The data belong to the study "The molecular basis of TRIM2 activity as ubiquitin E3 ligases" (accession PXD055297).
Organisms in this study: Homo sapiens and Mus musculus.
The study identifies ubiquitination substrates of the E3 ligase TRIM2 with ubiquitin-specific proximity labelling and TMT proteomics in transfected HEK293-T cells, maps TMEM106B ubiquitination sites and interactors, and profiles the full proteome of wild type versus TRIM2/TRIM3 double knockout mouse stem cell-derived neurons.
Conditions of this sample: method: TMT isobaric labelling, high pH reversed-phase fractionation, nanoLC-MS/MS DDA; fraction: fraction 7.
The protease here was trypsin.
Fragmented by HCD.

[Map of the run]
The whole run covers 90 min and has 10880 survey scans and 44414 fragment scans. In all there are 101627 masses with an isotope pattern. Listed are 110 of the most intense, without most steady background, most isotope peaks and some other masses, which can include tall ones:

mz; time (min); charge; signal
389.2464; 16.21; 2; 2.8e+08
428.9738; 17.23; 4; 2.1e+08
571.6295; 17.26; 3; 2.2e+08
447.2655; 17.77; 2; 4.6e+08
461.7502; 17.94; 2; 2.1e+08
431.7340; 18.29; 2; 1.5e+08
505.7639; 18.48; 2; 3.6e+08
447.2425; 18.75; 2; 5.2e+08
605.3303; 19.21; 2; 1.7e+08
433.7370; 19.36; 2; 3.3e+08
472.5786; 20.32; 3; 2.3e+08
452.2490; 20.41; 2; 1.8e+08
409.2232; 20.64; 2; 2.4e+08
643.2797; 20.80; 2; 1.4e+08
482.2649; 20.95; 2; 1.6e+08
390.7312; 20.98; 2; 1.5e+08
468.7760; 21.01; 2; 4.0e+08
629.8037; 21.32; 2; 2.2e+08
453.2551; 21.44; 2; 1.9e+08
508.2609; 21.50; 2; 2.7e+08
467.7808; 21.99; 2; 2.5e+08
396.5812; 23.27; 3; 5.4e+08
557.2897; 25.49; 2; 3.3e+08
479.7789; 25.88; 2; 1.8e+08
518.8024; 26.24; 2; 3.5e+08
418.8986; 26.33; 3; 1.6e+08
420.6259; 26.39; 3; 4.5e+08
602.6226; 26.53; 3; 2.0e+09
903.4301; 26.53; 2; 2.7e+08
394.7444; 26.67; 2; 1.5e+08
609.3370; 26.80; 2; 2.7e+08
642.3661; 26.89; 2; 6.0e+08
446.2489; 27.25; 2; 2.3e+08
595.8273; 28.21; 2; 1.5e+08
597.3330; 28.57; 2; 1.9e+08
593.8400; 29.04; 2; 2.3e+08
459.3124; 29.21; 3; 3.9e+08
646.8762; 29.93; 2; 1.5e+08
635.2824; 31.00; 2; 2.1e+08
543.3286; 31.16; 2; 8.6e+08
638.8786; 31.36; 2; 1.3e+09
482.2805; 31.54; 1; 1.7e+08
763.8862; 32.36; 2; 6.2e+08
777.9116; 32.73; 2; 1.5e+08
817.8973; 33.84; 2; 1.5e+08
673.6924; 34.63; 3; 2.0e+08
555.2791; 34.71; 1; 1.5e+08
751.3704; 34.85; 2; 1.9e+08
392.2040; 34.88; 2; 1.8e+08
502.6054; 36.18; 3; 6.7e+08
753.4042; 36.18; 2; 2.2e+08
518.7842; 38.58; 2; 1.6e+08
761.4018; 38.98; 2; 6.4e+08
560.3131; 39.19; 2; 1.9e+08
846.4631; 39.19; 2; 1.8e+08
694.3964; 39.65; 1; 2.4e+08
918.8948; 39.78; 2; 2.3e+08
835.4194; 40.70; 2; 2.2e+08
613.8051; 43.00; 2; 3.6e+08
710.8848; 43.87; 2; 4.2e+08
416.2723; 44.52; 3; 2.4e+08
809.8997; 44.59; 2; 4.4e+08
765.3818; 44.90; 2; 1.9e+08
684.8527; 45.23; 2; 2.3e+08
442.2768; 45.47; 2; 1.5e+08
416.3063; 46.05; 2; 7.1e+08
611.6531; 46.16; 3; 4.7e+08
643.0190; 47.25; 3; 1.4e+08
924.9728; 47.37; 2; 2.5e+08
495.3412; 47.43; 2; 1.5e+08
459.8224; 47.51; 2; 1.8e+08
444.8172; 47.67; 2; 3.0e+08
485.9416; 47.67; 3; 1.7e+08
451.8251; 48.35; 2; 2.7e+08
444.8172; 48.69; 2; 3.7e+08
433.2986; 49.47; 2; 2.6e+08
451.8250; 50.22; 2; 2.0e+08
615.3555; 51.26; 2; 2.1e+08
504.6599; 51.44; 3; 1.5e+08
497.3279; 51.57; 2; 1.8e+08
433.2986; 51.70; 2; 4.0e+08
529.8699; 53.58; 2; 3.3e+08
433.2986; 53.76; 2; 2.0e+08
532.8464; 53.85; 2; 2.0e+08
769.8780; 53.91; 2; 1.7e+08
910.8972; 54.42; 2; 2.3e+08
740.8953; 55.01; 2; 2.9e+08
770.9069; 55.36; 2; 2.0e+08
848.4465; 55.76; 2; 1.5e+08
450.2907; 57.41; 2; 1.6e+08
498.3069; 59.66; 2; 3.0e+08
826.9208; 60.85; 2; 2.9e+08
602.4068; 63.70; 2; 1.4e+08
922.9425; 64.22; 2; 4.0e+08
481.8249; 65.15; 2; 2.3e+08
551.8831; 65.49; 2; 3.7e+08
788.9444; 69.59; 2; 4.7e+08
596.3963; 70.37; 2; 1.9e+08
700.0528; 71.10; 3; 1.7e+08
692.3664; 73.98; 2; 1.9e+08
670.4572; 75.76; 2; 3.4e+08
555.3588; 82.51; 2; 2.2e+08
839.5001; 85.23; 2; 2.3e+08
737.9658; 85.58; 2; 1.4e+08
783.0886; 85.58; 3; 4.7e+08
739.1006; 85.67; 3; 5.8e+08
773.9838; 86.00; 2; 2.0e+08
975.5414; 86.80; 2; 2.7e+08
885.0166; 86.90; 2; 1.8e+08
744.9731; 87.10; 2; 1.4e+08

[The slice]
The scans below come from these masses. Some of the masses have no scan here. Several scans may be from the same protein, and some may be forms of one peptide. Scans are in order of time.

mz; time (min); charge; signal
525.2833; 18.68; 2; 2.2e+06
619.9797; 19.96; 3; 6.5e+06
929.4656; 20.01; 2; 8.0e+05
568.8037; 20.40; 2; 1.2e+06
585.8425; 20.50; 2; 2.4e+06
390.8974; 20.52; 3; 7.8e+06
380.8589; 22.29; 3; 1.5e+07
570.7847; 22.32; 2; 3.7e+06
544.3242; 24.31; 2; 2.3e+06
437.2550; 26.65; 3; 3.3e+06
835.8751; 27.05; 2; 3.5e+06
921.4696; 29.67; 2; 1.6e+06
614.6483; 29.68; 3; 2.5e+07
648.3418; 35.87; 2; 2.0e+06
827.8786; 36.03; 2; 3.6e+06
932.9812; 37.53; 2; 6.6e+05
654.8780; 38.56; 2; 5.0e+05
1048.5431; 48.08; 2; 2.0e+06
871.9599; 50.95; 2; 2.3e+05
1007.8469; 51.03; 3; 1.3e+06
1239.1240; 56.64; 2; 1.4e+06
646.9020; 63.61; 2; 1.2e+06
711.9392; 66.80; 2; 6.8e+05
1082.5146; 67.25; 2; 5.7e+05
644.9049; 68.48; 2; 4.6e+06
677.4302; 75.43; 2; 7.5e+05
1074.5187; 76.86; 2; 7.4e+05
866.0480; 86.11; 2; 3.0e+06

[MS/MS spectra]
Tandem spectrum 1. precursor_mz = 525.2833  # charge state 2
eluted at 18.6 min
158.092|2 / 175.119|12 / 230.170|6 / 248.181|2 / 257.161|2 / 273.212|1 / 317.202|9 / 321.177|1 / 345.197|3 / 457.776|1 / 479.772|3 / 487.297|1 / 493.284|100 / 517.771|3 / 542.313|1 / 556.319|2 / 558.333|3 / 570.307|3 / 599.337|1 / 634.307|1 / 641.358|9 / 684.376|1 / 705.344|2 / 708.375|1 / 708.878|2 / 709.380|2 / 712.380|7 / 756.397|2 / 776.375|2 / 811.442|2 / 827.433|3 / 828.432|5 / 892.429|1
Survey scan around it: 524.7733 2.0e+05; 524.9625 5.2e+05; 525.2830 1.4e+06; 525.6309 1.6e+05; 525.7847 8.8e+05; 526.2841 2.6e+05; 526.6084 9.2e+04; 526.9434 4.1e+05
Best candidate: (+229.16)-DM(+15.99)AAAAVR
Confidence in the match: 0.99
Protein: RNA 3'-terminal phosphate cyclase (RtcA, Q9D7H3)
Fragment annotation: {"y1-NH3": 158.092, "y1": 175.119, "tag ion": 230.170, "y2-NH3": 257.161, "a1": 317.202, "b1": 345.197, "y5": 487.297, "p-CH4SO(2+)": 493.284, "y6": 558.333, "b4-CH4SO": 570.307, "b4": 634.307, "b5": 705.344, "b6-CH4SO": 712.380, "b6": 776.375}

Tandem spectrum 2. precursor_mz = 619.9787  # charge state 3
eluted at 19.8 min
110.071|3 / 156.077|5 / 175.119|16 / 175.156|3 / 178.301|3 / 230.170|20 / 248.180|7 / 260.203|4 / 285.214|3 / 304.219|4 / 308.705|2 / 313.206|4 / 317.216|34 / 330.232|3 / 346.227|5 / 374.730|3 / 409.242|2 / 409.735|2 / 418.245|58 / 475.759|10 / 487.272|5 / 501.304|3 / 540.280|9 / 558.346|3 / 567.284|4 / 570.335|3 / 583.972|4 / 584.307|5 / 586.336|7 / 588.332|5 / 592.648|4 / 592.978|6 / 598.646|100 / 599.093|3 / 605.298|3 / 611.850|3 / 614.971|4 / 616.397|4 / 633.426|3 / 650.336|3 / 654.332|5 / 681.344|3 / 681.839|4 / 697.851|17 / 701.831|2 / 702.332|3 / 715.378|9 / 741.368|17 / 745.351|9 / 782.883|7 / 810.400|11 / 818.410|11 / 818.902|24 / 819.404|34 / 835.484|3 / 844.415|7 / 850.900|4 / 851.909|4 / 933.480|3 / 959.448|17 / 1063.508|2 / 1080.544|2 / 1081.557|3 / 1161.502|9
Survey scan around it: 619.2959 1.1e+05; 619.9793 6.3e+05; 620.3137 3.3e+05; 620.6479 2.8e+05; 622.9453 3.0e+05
Best candidate: (+229.16)-M(+15.99)SSVEEDSDTK(+229.16)R
Confidence in the match: 0.99
Protein: Scaffold attachment factor B1 (Safb, D3YXK2)
Fragment annotation: {"y1": 175.119, "tag ion": 230.170, "y3-NH3(2+)": 308.705, "y3(2+)": 317.216, "y4(2+)": 374.730, "y5-H2O(2+)": 409.242, "y5-NH3(2+)": 409.735, "y5(2+)": 418.245, "y6(2+)": 475.759, "b3-CH4SO": 487.272, "y7(2+)": 540.280, "b4-CH4SO": 586.336, "p-CH4SO(3+)": 598.646, "y3-NH3": 616.397, "y3": 633.426, "b4": 650.336, "y9(2+)": 654.332, "y10(2+)": 697.851, "b5-CH4SO": 715.378, "y11(2+)": 741.368, "y5": 835.484, "y6-NH3": 933.480, "b7-CH4SO": 959.448}

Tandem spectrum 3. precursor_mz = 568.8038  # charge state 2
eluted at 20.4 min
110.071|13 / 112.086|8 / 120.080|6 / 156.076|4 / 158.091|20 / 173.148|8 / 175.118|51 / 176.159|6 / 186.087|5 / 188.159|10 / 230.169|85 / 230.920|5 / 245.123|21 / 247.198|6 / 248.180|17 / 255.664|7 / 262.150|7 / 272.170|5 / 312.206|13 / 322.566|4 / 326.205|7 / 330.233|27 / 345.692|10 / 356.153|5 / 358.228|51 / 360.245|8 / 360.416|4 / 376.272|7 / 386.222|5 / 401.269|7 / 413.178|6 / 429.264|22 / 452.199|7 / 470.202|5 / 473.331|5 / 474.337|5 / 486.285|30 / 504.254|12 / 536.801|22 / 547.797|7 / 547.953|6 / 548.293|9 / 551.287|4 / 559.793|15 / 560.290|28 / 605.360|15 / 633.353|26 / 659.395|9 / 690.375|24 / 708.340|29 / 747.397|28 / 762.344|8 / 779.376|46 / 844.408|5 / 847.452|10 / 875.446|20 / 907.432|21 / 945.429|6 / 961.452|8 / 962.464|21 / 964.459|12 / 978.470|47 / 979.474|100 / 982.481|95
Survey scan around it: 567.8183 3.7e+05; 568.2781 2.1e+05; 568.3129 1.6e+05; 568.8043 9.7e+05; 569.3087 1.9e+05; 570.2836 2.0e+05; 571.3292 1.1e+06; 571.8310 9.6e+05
Best candidate: (+229.16)-QAGFGGQSR
Confidence in the match: 0.99
Protein: Scaffold attachment factor B1 (Safb, D3YXK2)
Fragment annotation: {"imm(R-NH3)": 112.086, "imm(F)": 120.080, "y1-NH3": 158.091, "y1": 175.118, "GQ internal": 186.087, "tag ion": 230.169, "y2-NH3": 245.123, "y2": 262.150, "a1": 330.233, "b1": 358.228, "a2": 401.269, "b2": 429.264, "b3": 486.285, "y5": 504.254, "p-H2O(2+)": 559.793, "p-NH3(2+)": 560.290, "a4": 605.360, "b4": 633.353, "b5": 690.375, "y7": 708.340, "b6": 747.397, "y8-NH3": 762.344, "y8": 779.376, "b7": 875.446}

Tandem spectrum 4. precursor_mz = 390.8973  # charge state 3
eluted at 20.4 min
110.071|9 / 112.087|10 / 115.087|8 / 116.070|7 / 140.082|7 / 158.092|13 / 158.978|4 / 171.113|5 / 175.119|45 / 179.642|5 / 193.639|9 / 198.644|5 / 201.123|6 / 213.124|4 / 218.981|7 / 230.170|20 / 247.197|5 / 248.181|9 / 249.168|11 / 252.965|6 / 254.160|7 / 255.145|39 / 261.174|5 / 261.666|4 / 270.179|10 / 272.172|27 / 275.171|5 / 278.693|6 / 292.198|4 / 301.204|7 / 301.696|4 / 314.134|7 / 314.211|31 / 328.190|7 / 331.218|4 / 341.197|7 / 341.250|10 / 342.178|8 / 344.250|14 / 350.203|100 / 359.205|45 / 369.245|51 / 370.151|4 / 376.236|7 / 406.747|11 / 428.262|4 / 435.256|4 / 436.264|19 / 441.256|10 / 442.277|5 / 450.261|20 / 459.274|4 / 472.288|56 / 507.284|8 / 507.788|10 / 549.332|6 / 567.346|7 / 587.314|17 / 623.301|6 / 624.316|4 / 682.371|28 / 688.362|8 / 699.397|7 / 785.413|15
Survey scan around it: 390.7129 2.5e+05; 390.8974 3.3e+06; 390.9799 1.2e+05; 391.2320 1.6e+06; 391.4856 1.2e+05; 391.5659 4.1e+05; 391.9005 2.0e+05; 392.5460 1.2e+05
Best candidate: (+229.16)-RPTDISPR
Confidence in the match: 0.99
Protein: CST complex subunit CTC1 (Ctc1, Q5SUQ9)
Fragment annotation: {"imm(R-NH3)": 112.087, "y1-NH3": 158.092, "y1": 175.119, "b1(2+)": 193.639, "IS internal": 201.123, "tag ion": 230.170, "y2-H2O": 254.160, "y2-NH3": 255.145, "y2": 272.172, "PTD internal": 314.134, "y3-H2O": 341.197, "y3-NH3": 342.178, "b4(2+)": 350.203, "y3": 359.205, "b5(2+)": 406.747, "b6-H2O(2+)": 441.256, "b6(2+)": 450.261, "y4": 472.288, "b3-NH3": 567.346, "y5": 587.314, "b4-NH3": 682.371, "y6": 688.362, "b4": 699.397, "y7": 785.413}

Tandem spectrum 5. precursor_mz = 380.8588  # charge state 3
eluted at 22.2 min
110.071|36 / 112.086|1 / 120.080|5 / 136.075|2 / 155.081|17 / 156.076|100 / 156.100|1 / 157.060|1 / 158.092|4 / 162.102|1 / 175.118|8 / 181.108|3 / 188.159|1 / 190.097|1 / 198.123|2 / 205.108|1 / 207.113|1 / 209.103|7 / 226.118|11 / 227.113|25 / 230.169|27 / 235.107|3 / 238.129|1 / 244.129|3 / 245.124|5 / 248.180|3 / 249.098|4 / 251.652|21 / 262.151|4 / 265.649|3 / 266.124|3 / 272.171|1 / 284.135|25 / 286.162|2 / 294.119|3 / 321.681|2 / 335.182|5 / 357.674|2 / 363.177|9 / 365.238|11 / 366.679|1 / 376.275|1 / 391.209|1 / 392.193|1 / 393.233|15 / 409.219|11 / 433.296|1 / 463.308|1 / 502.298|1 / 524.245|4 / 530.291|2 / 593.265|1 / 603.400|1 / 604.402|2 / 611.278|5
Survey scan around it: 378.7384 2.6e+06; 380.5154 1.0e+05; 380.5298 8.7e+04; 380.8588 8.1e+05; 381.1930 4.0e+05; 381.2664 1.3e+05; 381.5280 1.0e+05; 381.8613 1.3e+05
Best candidate: (+229.16)-YHSDFSR
Confidence in the match: 0.99
Protein: Scaffold attachment factor B1 (Safb, D3YXK2)
Fragment annotation: {"imm(H)": 110.071, "imm(R-NH3)": 112.086, "imm(F)": 120.080, "imm(Y)": 136.075, "y1-NH3": 158.092, "y1": 175.118, "tag ion": 230.169, "y2-NH3": 245.124, "y2": 262.151, "b2(2+)": 265.649, "b4-H2O(2+)": 357.674, "a1": 365.238, "b4(2+)": 366.679, "y3-H2O": 391.209, "y3-NH3": 392.193, "b1": 393.233, "y3": 409.219, "a2": 502.298, "y4": 524.245, "b2": 530.291, "y5-H2O": 593.265, "y5": 611.278}

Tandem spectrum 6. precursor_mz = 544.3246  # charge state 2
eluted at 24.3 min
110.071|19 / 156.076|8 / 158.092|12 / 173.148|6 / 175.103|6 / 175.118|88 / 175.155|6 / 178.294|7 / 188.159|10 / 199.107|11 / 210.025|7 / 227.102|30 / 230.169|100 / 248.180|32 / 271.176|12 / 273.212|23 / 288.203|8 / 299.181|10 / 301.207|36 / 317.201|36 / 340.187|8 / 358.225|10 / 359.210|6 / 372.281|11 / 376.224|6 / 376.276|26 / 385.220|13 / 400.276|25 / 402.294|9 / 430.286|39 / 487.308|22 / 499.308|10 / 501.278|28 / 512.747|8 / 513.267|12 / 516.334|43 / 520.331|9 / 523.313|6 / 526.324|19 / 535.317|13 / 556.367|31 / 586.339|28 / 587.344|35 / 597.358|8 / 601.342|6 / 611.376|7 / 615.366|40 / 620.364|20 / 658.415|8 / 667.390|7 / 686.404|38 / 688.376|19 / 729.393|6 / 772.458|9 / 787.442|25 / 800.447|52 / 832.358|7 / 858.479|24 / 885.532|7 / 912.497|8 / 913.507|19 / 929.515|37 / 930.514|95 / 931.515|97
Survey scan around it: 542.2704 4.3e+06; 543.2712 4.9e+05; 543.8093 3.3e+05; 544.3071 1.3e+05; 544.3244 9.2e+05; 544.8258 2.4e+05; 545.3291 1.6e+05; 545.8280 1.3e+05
Best candidate: (+229.16)-AVSQANIR
Confidence in the match: 0.99
Protein: CST complex subunit CTC1 (Ctc1, Q5SUQ9)
Fragment annotation: {"y1-NH3": 158.092, "y1": 175.118, "tag ion": 230.169, "y2-NH3": 271.176, "a1": 273.212, "y2": 288.203, "b1": 301.207, "a2": 372.281, "y3-NH3": 385.220, "b2": 400.276, "b3": 487.308, "p-H2O(2+)": 535.317, "b4-H2O": 597.358, "y5": 601.342, "b4": 615.366, "b5": 686.404, "y6": 688.376, "y7": 787.442, "b6": 800.447}

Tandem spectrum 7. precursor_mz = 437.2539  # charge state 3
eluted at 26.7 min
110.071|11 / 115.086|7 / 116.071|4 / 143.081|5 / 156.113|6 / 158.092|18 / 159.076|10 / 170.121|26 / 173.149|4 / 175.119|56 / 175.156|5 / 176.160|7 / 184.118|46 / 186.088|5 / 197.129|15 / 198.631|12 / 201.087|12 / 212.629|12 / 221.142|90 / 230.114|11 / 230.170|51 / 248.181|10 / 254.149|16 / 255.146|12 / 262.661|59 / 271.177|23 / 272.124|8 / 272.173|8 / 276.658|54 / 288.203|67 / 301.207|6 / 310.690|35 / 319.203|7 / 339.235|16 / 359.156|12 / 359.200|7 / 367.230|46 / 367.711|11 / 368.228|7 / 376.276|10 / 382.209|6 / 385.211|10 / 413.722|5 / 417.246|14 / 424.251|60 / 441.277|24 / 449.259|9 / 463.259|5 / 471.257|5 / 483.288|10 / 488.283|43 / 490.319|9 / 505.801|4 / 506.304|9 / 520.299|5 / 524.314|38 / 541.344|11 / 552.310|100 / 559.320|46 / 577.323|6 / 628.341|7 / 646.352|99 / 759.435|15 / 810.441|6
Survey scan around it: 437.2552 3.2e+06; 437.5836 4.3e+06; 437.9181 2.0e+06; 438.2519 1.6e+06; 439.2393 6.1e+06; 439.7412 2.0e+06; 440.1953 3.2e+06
Best candidate: (+229.16)-GGRPGDGVLPR
Confidence in the match: 0.95
Protein: CST complex subunit CTC1 (Ctc1, Q5SUQ9)
Fragment annotation: {"y1-NH3": 158.092, "y1": 175.119, "tag ion": 230.170, "y2-NH3": 255.146, "y5-NH3(2+)": 262.661, "y5(2+)": 271.177, "DGV internal": 272.124, "y2": 272.173, "y3-NH3": 368.228, "b6(2+)": 385.211, "b7(2+)": 413.722, "b8(2+)": 463.259, "b3-NH3": 483.288, "y5-NH3": 524.314, "y5": 541.344, "b10-H2O(2+)": 559.320, "y8": 810.441}
Further peaks fit a co-eluting peptide: (+229.16)-HGQISAAELR, 3+, precursor 437.58. Ions: y2 288.203, y3 417.246, b2 424.251, y4 488.283, b3 552.310, y6 646.352, y7 759.435

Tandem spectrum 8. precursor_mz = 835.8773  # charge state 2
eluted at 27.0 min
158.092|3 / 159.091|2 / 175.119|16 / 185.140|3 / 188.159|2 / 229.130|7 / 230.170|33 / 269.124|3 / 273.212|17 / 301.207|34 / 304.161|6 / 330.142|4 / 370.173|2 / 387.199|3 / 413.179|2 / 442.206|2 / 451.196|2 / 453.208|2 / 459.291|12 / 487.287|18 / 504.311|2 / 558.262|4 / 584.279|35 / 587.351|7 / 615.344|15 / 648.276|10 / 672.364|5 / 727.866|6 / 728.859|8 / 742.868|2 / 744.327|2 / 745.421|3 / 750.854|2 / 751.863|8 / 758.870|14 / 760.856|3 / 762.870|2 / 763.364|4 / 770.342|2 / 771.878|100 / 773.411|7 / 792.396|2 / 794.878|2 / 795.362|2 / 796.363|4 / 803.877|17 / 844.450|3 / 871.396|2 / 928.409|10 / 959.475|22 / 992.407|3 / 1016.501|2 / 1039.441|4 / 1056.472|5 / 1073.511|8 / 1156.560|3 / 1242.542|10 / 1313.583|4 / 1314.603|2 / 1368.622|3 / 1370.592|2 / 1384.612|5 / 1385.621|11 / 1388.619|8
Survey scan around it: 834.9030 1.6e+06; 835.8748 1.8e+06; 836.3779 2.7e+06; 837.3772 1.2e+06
Best candidate: (+229.16)-AWQGTADGGM(+15.99)M(+15.99)ER
Confidence in the match: 0.99
Protein: Scaffold attachment factor B1 (Safb, D3YXK2)
Fragment annotation: {"y1-NH3": 158.092, "imm(W)": 159.091, "y1": 175.119, "tag ion": 230.170, "a1": 273.212, "b1": 301.207, "y2": 304.161, "y3-CH4SO": 387.199, "y3": 451.196, "a2": 459.291, "b2": 487.287, "a3": 587.351, "b3": 615.344, "y6-CH4SO": 648.276, "b4": 672.364, "a5": 745.421, "b5": 773.411, "p-CH4SO(2+)": 803.877, "b6": 844.450, "b7": 959.475, "y10-CH4SO": 992.407, "b8": 1016.501, "b9": 1073.511, "b10-CH4SO": 1156.560}

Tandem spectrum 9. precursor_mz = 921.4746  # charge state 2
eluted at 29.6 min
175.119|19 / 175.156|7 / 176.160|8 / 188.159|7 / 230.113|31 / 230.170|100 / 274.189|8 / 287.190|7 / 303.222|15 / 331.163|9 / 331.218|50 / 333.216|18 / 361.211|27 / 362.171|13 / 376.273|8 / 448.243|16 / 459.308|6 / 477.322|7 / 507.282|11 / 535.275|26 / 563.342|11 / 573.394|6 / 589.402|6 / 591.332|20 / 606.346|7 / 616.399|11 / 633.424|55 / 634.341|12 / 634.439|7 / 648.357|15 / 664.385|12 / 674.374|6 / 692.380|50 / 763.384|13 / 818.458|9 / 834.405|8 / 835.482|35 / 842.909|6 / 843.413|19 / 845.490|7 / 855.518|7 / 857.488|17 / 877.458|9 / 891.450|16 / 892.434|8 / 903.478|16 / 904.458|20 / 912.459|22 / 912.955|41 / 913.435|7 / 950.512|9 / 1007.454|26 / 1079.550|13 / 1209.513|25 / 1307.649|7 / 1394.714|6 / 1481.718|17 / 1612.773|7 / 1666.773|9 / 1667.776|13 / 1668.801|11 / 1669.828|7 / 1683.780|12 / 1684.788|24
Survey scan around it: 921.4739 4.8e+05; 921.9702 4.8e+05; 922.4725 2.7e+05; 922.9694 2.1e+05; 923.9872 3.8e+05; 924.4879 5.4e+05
Relative to scan 2, the neutral mass is about 15.98 Da lighter. Recurring here: scan 2's y1, y3 and y5. Shifted by that mass: scan 2's b4 to 634.341.
Best candidate: (+229.16)-MSSVEEDSDTK(+229.16)R
Confidence in the match: 0.90
Protein: Scaffold attachment factor B1 (Safb, D3YXK2)
Fragment annotation: {"y1": 175.119, "tag ion": 230.170, "a1": 333.216, "b1": 361.211, "b2": 448.243, "a3": 507.282, "b3": 535.275, "a4": 606.346, "y3-NH3": 616.399, "y3": 633.424, "b4": 634.341, "b5": 763.384, "y5-NH3": 818.458, "b11(2+)": 834.405, "y5": 835.482, "b6": 892.434, "p-H2O(2+)": 912.459, "p-NH3(2+)": 912.955, "y6": 950.512, "b7": 1007.454, "y7": 1079.550, "b9": 1209.513, "y9": 1307.649, "y10": 1394.714, "y11": 1481.718}

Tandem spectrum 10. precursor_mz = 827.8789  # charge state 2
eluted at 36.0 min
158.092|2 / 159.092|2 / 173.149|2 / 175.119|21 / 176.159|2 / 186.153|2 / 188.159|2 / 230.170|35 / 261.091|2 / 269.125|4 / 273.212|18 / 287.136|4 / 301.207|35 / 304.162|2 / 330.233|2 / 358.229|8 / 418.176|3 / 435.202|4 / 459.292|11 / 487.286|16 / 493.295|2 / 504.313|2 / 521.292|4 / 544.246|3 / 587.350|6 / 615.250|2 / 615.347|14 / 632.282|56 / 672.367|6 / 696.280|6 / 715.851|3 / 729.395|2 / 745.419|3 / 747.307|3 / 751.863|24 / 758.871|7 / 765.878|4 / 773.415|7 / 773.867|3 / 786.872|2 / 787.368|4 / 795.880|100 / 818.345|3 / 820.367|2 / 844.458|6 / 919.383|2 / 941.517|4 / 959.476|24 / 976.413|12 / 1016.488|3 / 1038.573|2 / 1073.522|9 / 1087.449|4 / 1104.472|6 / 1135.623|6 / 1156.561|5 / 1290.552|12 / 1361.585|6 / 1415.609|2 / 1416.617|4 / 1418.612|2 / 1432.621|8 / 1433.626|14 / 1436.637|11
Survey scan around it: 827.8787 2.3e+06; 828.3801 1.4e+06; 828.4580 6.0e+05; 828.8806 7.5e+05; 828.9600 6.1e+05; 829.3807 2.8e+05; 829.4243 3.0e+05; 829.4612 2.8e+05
Against scan 8, this peptide measures about 16.00 Da lighter. Recurring here: that scan's b3, b4, b5, b6, b7, b9, y1 and y2. Shifted by that mass: that scan's y3 to 435.202.
Best candidate: (+229.16)-AWQGTADGGM(+15.99)MER
Confidence in the match: 0.98
Protein: Scaffold attachment factor B1 (Safb, D3YXK2)
Fragment annotation: {"y1-NH3": 158.092, "imm(W)": 159.092, "y1": 175.119, "tag ion": 230.170, "a1": 273.212, "y2-NH3": 287.136, "b1": 301.207, "y2": 304.162, "y3-NH3": 418.176, "y3": 435.202, "a2": 459.292, "b2": 487.286, "a3": 587.350, "b3": 615.347, "y6-CH4SO": 632.282, "b4": 672.367, "y6": 696.280, "a5": 745.419, "y7-CH4SO": 747.307, "b5": 773.415, "p-CH4SO(2+)": 795.880, "y8-CH4SO": 818.345, "b6": 844.458, "b7": 959.476, "y10-CH4SO": 976.413, "b9": 1073.522, "y11-CH4SO": 1104.472, "b10-CH4SO": 1156.561, "y12-CH4SO": 1290.552}

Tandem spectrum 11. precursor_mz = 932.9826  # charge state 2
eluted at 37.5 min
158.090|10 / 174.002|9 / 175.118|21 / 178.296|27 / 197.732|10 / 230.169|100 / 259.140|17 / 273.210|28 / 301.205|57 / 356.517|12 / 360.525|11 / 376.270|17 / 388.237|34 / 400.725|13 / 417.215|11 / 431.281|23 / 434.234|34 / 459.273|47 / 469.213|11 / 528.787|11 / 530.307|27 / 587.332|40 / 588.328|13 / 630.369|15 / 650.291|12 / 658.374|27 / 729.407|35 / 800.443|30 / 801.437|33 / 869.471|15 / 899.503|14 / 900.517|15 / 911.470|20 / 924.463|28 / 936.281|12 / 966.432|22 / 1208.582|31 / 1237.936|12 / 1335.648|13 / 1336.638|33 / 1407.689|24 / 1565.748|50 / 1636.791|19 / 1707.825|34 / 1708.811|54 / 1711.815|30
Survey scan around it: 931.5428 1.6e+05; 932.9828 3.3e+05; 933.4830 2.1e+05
Best candidate: (+229.16)-ASAAGAAAVSSAASETGTR
Confidence in the match: 0.99
Protein: Scaffold attachment factor B1 (Safb, D3YXK2)
Fragment annotation: {"y1-NH3": 158.090, "y1": 175.118, "tag ion": 230.169, "y2-NH3": 259.140, "a1": 273.210, "b1": 301.205, "b2": 388.237, "a3": 431.281, "y4": 434.234, "b3": 459.273, "b4": 530.307, "b5": 587.332, "b6": 658.374, "b7": 729.407, "b8": 800.443, "b9": 899.503, "p-NH3(2+)": 924.463, "y10": 966.432, "y15": 1335.648}

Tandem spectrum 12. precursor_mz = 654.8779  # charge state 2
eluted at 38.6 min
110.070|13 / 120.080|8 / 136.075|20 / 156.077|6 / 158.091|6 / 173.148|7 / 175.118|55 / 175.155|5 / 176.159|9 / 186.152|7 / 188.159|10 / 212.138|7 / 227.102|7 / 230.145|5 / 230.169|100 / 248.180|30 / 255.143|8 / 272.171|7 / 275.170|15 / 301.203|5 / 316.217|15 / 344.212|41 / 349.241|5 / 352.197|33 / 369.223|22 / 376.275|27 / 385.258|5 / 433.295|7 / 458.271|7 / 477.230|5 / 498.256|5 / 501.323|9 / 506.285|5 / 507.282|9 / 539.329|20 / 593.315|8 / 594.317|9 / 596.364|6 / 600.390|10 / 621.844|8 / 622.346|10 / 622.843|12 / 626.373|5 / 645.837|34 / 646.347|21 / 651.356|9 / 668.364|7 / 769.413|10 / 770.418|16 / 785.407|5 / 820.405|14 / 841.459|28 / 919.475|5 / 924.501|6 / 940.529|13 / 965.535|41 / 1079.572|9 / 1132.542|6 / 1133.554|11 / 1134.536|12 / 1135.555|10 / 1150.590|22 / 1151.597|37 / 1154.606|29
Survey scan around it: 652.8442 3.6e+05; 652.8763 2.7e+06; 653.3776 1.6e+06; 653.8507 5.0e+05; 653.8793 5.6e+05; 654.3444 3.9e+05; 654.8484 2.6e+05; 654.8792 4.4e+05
Best candidate: (+229.16)-NPVTEAVPPR
Confidence in the match: 0.99
Protein: Probable ATP-dependent RNA helicase DDX10 (Ddx10, Q80Y44)
Fragment annotation: {"y1-NH3": 158.091, "y1": 175.118, "tag ion": 230.169, "y2-NH3": 255.143, "y2": 272.171, "a1": 316.217, "b1": 344.212, "y3-NH3": 352.197, "y3": 369.223, "PVTEA internal": 498.256, "y5": 539.329, "y6-NH3": 651.356, "y6": 668.364, "y7": 769.413, "b5": 770.418, "b6": 841.459, "b7": 940.529, "y9": 965.535}

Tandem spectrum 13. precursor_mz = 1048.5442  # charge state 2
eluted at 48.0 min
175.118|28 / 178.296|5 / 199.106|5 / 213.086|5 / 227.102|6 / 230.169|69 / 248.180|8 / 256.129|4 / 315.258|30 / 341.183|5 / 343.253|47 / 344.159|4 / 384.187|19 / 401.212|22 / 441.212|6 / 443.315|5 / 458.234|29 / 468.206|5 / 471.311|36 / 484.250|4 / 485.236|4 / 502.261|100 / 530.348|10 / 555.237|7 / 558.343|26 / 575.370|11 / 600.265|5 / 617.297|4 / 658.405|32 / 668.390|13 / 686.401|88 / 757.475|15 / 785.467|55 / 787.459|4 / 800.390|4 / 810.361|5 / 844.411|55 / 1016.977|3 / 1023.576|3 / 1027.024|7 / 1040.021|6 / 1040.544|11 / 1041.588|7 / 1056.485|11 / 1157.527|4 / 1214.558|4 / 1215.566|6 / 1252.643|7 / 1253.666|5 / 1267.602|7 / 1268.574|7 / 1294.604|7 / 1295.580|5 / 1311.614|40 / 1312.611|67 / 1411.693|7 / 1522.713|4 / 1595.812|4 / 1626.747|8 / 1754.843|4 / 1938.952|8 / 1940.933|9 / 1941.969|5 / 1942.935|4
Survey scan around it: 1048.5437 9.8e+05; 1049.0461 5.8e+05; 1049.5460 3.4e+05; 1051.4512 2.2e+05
Best candidate: (+229.16)-LQSQVPGTPDAGVDTPER
Confidence in the match: 0.99
Protein: Zinc finger CCCH-type with G patch domain-containing protein (Zgpat, Q8VDM1)
Fragment annotation: {"y1": 175.118, "TP internal": 199.106, "PD internal": 213.086, "PE internal": 227.102, "tag ion": 230.169, "PGT internal": 256.129, "a1": 315.258, "b1": 343.253, "y3-NH3": 384.187, "y3": 401.212, "a2": 443.315, "PGTPD internal": 468.206, "b2": 471.311, "y4-H2O": 484.250, "y4-NH3": 485.236, "y4": 502.261, "a3": 530.348, "PDAGVD internal": 555.237, "b3": 558.343, "y5-NH3": 600.265, "a4": 658.405, "b4-H2O": 668.390, "b4": 686.401, "a5": 757.475, "b5": 785.467, "y8": 844.411, "p-NH3(2+)": 1040.021, "y10": 1056.485, "y11": 1157.527, "y12": 1214.558, "y13": 1311.614}

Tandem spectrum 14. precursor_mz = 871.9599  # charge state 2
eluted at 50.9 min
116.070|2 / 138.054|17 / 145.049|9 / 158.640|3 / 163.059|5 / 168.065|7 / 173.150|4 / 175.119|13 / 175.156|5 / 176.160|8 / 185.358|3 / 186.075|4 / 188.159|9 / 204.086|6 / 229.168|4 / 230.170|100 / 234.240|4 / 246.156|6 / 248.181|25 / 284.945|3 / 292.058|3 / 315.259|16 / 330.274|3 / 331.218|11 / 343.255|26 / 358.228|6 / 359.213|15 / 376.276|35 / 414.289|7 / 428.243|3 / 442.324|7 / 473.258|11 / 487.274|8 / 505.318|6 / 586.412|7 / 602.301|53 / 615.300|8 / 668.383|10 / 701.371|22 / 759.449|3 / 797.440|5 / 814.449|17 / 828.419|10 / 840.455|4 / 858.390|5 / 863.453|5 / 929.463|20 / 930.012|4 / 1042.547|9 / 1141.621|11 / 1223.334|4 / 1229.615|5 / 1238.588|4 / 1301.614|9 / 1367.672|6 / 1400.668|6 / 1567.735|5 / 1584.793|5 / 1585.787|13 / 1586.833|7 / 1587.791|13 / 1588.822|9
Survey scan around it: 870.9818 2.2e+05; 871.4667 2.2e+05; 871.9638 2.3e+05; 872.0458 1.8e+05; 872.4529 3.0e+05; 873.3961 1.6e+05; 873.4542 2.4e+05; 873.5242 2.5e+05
Best candidate: (+229.16)-EQDVITC(+57.02)YEK(+229.16)
Confidence in the match: 0.90
Protein: Tetratricopeptide repeat protein 7B (Ttc7b, E9Q6P5)
Fragment annotation: {"tag ion": 230.170, "a1": 331.218, "b1": 359.213, "y1": 376.276, "b2": 487.274, "y2": 505.318, "b3": 602.301, "y3": 668.383, "b4": 701.371, "b5": 814.449, "y4": 828.419, "p-NH3(2+)": 863.453, "y5": 929.463, "y6": 1042.547, "y7": 1141.621, "b8": 1238.588, "y9-NH3": 1367.672}

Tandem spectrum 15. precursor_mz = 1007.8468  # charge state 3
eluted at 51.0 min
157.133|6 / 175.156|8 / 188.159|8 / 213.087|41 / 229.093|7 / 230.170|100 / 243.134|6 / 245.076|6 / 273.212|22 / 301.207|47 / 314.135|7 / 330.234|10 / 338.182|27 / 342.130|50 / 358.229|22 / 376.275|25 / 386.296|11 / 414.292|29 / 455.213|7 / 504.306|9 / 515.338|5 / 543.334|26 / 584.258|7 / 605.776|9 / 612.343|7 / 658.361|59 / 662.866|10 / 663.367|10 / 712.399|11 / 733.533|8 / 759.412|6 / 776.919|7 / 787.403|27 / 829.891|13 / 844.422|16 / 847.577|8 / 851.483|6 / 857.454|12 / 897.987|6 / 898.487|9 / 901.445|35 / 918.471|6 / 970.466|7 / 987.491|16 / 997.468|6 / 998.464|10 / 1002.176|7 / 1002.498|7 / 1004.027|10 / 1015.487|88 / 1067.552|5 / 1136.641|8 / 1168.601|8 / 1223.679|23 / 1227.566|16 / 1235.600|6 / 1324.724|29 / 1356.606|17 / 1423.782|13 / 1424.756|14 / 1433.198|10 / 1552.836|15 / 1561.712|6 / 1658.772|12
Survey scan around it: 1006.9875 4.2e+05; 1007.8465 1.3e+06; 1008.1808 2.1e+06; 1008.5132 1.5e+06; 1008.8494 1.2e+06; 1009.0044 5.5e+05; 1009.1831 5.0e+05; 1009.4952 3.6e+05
Best candidate: (+229.16)-AIEDEGGNPDEIEVTSEC(+57.02)NK(+229.16)K(+229.16)
Confidence in the match: 0.99
Protein: Scaffold attachment factor B1 (Safb, D3YXK2)
Fragment annotation: {"PD internal": 213.087, "GGN internal": 229.093, "tag ion": 230.170, "IE internal": 243.134, "ED internal": 245.076, "a1": 273.212, "b1": 301.207, "PDE internal": 342.130, "y1": 376.275, "a2": 386.296, "b2": 414.292, "PDEI internal": 455.213, "y4(2+)": 504.306, "a3": 515.338, "b3": 543.334, "PDEIE internal": 584.258, "y6(2+)": 612.343, "b4": 658.361, "y7(2+)": 662.866, "y7(2+) M+1": 663.367, "y8(2+)": 712.399, "y2": 733.533, "a5": 759.412, "y9(2+)": 776.919, "b5": 787.403, "b6": 844.422, "y3": 847.577, "y11(2+)": 897.987, "y11(2+) M+1": 898.487, "b7": 901.445, "a8": 987.491, "b8-H2O": 997.468, "b8-NH3": 998.464, "p-NH3(3+)": 1002.176, "y13(2+)": 1004.027, "b8": 1015.487, "y5": 1136.641, "y6": 1223.679, "b10": 1227.566, "y7": 1324.724, "b11": 1356.606, "y8": 1423.782, "y9": 1552.836}

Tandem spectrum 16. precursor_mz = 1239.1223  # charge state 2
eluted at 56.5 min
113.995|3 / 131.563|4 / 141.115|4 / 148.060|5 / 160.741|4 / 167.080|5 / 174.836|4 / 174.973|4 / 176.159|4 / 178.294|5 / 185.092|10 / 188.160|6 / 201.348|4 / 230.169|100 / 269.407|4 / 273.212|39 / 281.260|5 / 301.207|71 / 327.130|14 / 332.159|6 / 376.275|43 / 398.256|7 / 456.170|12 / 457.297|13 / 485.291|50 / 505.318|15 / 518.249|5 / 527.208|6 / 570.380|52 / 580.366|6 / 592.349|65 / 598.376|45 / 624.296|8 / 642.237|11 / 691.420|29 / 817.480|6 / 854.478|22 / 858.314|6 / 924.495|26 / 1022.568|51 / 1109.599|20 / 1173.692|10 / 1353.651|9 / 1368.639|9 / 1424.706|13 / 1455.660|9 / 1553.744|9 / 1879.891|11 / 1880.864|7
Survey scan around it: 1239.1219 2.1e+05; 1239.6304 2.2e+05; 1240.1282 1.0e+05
Best candidate: (+229.16)-APSLPNDEADESPAYVSEK(+229.16)
Confidence in the match: 0.99
Protein: Probable ATP-dependent RNA helicase DDX10 (Ddx10, Q80Y44)
Fragment annotation: {"PS-H2O internal": 167.080, "PS internal": 185.092, "tag ion": 230.169, "a1": 273.212, "b1": 301.207, "PND internal": 327.130, "PAY internal": 332.159, "y1": 376.275, "b2": 398.256, "PNDE internal": 456.170, "a3": 457.297, "b3": 485.291, "y2": 505.318, "PNDEA internal": 527.208, "a4": 570.380, "b4-H2O": 580.366, "y3": 592.349, "b4": 598.376, "PSLPND internal": 624.296, "PNDEAD internal": 642.237, "y4": 691.420, "y5": 854.478, "b7": 924.495, "y7": 1022.568, "y8": 1109.599, "y10": 1353.651, "b11": 1368.639, "y11": 1424.706, "b12": 1455.660, "y12": 1553.744, "y15": 1879.891}

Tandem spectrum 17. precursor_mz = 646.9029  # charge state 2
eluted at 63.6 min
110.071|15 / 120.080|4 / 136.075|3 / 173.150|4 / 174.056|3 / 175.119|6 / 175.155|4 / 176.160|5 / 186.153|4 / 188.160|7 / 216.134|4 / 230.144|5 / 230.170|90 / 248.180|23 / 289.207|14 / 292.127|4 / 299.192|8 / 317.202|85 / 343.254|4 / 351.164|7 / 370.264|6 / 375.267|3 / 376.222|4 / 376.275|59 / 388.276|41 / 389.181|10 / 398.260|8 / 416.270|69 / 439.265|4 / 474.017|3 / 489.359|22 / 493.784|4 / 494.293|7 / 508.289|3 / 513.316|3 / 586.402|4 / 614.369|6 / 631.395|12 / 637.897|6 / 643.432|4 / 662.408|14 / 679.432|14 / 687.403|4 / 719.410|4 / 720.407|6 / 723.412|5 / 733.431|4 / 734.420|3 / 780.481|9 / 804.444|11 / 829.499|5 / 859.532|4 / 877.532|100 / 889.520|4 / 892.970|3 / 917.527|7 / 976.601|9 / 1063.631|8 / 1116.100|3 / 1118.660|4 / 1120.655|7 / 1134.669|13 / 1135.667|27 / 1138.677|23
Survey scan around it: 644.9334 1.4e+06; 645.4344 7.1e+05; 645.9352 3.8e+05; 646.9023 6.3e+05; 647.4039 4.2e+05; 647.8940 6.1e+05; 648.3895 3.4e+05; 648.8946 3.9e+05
Best candidate: (+229.16)-SVPTW(+3.99)LK(+229.16)
Confidence in the match: 0.90
Protein: Small ribosomal subunit protein uS15 (Rps13, P62301)
Fragment annotation: {"tag ion": 230.170, "a1": 289.207, "TW(+3.99) internal": 292.127, "b1": 317.202, "y1": 376.275, "a2": 388.276, "PTW(+3.99) internal": 389.181, "b2-H2O": 398.260, "b2": 416.270, "y2": 489.359, "b4": 614.369, "p-H2O(2+)": 637.897, "y3-NH3": 662.408, "y3": 679.432, "y4": 780.481, "b5": 804.444, "y5": 877.532, "b6": 917.527, "y6": 976.601}

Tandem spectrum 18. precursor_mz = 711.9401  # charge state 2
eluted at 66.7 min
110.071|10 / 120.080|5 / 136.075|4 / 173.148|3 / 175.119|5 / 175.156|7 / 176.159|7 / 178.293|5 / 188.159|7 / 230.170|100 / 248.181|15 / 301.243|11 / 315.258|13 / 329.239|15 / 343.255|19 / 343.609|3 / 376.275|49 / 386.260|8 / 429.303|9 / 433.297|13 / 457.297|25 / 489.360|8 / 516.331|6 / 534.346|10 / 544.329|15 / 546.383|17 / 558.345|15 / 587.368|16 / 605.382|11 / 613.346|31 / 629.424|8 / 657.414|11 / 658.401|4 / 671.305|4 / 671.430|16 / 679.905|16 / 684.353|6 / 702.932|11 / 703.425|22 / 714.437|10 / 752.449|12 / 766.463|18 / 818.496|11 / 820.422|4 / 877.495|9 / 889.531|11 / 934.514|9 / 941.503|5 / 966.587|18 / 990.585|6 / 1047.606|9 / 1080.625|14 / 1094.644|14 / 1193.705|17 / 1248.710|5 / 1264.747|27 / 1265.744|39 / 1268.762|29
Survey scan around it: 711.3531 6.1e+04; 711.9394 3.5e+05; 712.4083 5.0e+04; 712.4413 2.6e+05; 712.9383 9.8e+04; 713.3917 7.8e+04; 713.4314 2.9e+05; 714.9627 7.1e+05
Best candidate: (+229.16)-LNSLGYGIK(+229.16)
Confidence in the match: 0.99
Protein: Transcription termination factor 2, mitochondrial (Mterf2, Q8BKY8)
Fragment annotation: {"imm(Y)": 136.075, "tag ion": 230.170, "a1": 315.258, "b1": 343.255, "y1": 376.275, "a2": 429.303, "b2": 457.297, "y2": 489.360, "a3": 516.331, "b3": 544.329, "y3": 546.383, "b4": 657.414, "p-H2O(2+)": 702.932, "p-NH3(2+)": 703.425, "b5": 714.437, "y5": 766.463, "b6": 877.495, "b7": 934.514, "y7": 966.587, "b8": 1047.606, "y8": 1080.625}

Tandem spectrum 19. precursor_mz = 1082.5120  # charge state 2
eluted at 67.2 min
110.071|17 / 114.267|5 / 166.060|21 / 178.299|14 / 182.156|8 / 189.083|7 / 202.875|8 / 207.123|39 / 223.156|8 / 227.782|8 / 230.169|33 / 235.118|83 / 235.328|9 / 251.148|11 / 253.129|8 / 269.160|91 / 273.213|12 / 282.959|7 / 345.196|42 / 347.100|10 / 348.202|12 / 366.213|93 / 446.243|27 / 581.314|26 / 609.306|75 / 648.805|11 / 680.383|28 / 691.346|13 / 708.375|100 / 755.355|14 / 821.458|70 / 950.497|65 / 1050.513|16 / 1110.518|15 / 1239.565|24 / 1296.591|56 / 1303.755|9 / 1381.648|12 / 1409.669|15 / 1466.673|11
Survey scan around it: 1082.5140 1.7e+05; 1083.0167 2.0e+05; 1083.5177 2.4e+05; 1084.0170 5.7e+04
Best candidate: (+229.16)-DTYVIEC(+57.02)EGIGM(+15.99)ANPHL
Confidence in the match: 0.99
Protein: RNA 3'-terminal phosphate cyclase (RtcA, Q9D7H3)
Fragment annotation: {"imm(H)": 110.071, "PH-CO internal": 207.123, "tag ion": 230.169, "PH internal": 235.118, "y2-H2O": 251.148, "y2": 269.160, "b1": 345.196, "C(+57.02)EG internal": 347.100, "y3-H2O": 348.202, "y3": 366.213, "b2": 446.243, "a3": 581.314, "b3": 609.306, "a4": 680.383, "y7-CH4SO": 691.346, "b4": 708.375, "y7": 755.355, "b5": 821.458, "b6": 950.497, "p-CH4SO(2+)": 1050.513, "b7": 1110.518, "b8": 1239.565, "b9": 1296.591, "b10": 1409.669}

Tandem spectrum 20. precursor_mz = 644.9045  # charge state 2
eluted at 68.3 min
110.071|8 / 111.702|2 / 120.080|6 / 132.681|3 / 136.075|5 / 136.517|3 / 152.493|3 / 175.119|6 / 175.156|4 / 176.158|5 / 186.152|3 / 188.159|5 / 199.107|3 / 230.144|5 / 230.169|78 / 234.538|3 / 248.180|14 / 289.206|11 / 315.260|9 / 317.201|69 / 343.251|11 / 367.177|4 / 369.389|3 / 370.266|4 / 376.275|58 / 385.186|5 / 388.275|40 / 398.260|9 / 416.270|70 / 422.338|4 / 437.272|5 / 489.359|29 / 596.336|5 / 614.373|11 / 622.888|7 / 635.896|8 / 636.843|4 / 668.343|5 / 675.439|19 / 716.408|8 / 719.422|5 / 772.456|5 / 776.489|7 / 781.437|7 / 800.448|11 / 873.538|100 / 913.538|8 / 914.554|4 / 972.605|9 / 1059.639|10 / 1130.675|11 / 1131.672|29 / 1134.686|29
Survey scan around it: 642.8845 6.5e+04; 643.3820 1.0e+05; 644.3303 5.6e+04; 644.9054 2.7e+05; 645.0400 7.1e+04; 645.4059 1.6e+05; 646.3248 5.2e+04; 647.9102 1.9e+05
Compared with scan 17, the neutral mass is about 4.00 Da lighter. Shared peaks include that scan's b1, b2, b4, y1 and y2. Moved by the same mass: scan 17's b5 to 800.448, b6 to 913.538, y3 to 675.439, y4 to 776.489, y5 to 873.538.
Best candidate: (+229.16)-SVPTWLK(+229.16)
Confidence in the match: 0.99
Protein: Small ribosomal subunit protein uS15 (Rps13, P62301)
Fragment annotation: {"PT internal": 199.107, "tag ion": 230.169, "a1": 289.206, "b1": 317.201, "PTW-H2O internal": 367.177, "y1": 376.275, "PTW internal": 385.186, "a2": 388.275, "b2-H2O": 398.260, "b2": 416.270, "y5(2+)": 437.272, "y2": 489.359, "b4": 614.373, "p-H2O(2+)": 635.896, "y3": 675.439, "a5": 772.456, "y4": 776.489, "b5": 800.448, "y5": 873.538, "b6": 913.538, "y6": 972.605}

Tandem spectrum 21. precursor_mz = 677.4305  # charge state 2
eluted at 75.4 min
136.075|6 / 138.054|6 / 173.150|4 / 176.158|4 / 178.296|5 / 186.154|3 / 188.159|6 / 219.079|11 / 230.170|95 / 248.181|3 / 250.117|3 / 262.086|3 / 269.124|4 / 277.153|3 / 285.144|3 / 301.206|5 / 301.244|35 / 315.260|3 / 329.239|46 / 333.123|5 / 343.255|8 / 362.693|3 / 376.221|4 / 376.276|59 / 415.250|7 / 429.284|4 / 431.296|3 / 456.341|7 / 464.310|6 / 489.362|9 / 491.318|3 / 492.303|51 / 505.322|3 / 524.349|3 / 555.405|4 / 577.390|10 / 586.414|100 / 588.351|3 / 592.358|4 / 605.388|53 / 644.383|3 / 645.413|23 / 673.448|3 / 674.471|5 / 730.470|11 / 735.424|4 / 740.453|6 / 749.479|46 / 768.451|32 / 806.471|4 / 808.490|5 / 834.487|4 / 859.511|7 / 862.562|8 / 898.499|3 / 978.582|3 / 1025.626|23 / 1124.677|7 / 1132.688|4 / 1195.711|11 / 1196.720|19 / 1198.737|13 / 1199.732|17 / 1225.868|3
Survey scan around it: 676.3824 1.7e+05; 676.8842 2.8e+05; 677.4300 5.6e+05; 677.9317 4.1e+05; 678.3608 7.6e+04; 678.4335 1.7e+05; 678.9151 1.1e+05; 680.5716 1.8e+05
Best candidate: (+229.16)-VYIYPLK(+229.16)
Confidence in the match: 0.99
Protein: Exostosin-2 (Ext2, P70428)
Fragment annotation: {"imm(Y)": 136.075, "tag ion": 230.170, "YI internal": 277.153, "a1": 301.244, "b1": 329.239, "y1": 376.276, "a2": 464.310, "y2": 489.362, "b2": 492.303, "a3": 577.390, "y3": 586.414, "b3": 605.388, "a4": 740.453, "y4": 749.479, "b4": 768.451, "y5": 862.562, "b6": 978.582, "y6": 1025.626}

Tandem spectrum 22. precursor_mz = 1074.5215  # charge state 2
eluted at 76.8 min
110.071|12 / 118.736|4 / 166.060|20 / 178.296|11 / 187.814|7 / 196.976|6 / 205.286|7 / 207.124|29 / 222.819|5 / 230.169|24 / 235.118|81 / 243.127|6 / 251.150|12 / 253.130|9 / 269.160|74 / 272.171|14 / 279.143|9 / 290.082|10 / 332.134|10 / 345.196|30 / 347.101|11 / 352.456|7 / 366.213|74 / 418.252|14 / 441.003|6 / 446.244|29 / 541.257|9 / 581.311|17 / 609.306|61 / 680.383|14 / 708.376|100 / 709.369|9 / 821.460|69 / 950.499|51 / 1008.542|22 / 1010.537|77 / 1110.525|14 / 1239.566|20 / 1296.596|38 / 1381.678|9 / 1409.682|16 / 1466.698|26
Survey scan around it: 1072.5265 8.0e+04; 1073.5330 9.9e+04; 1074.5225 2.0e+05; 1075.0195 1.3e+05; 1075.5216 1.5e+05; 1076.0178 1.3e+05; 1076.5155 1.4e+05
Against scan 19, the neutral mass is about 15.98 Da lighter. Shared peaks include that scan's b5, b6, b7, b8, b9, b10, y2 and y3.
Best candidate: (+229.16)-DTYVIEC(+57.02)EGIGMANPHL
Confidence in the match: 0.99
Protein: RNA 3'-terminal phosphate cyclase (RtcA, Q9D7H3)
Fragment annotation: {"imm(H)": 110.071, "PH-CO internal": 207.124, "tag ion": 230.169, "PH internal": 235.118, "y2-H2O": 251.150, "y2": 269.160, "EC(+57.02) internal": 290.082, "b1": 345.196, "C(+57.02)EG internal": 347.101, "y3": 366.213, "a2": 418.252, "b2": 446.244, "a3": 581.311, "b3": 609.306, "a4": 680.383, "b4": 708.376, "b5": 821.460, "b6": 950.499, "b7": 1110.525, "b8": 1239.566, "b9": 1296.596, "a10": 1381.678, "b10": 1409.682, "b11": 1466.698}

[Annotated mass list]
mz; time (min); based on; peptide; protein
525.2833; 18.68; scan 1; (+229.16)-DM(+15.99)AAAAVR; RtcA
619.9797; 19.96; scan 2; (+229.16)-M(+15.99)SSVEEDSDTK(+229.16)R; Safb
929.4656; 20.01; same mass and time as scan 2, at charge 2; (+229.16)-M(+15.99)SSVEEDSDTK(+229.16)R; Safb
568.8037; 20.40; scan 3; (+229.16)-QAGFGGQSR; Safb
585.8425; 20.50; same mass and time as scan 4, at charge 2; (+229.16)-RPTDISPR; Ctc1
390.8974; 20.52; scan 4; (+229.16)-RPTDISPR; Ctc1
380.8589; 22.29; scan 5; (+229.16)-YHSDFSR; Safb
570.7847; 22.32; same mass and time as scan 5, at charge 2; (+229.16)-YHSDFSR; Safb
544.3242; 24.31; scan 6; (+229.16)-AVSQANIR; Ctc1
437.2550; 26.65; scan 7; (+229.16)-GGRPGDGVLPR; Ctc1
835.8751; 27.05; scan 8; (+229.16)-AWQGTADGGM(+15.99)M(+15.99)ER; Safb
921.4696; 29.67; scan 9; (+229.16)-MSSVEEDSDTK(+229.16)R; Safb
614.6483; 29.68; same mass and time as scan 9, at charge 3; (+229.16)-MSSVEEDSDTK(+229.16)R; Safb
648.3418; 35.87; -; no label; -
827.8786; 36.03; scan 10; (+229.16)-AWQGTADGGM(+15.99)MER; Safb
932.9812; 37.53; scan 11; (+229.16)-ASAAGAAAVSSAASETGTR; Safb
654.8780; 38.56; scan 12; (+229.16)-NPVTEAVPPR; Ddx10
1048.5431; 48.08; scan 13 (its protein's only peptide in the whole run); (+229.16)-LQSQVPGTPDAGVDTPER; Zgpat (rests on one peptide)
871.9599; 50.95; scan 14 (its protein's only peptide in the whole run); (+229.16)-EQDVITC(+57.02)YEK(+229.16); Ttc7b (rests on one peptide)
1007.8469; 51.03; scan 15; (+229.16)-AIEDEGGNPDEIEVTSEC(+57.02)NK(+229.16)K(+229.16); Safb
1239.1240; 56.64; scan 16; (+229.16)-APSLPNDEADESPAYVSEK(+229.16); Ddx10
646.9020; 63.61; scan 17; (+229.16)-SVPTW(+3.99)LK(+229.16); Rps13
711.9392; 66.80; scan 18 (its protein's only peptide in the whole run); (+229.16)-LNSLGYGIK(+229.16); Mterf2 (rests on one peptide)
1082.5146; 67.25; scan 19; (+229.16)-DTYVIEC(+57.02)EGIGM(+15.99)ANPHL; RtcA
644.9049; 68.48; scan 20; (+229.16)-SVPTWLK(+229.16); Rps13
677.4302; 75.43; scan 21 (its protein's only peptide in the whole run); (+229.16)-VYIYPLK(+229.16); Ext2 (rests on one peptide)
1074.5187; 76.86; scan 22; (+229.16)-DTYVIEC(+57.02)EGIGMANPHL; RtcA
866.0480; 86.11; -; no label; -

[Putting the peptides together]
- Scans 1, 19 and 22: 2 peptides of RNA 3'-terminal phosphate cyclase (RtcA, Q9D7H3). These scans cover residues 209-216 and 350-366 of its 366 residues.
- Scans 2, 3, 5, 8, 9, 10, 11 and 15: 6 peptides of Scaffold attachment factor B1 (Safb, D3YXK2). These scans cover residues 11-29, 64-84, 404-415, 758-764, 854-866 and 916-924 of its 937 residues.
- Scans 4, 6 and 7: 3 peptides of CST complex subunit CTC1 (Ctc1, Q5SUQ9). These scans cover residues 98-108, 1062-1069 and 1159-1166 of its 1212 residues.
- Scans 12 and 16: 2 peptides of Probable ATP-dependent RNA helicase DDX10 (Ddx10, Q80Y44). These scans cover residues 528-556 of its 875 residues.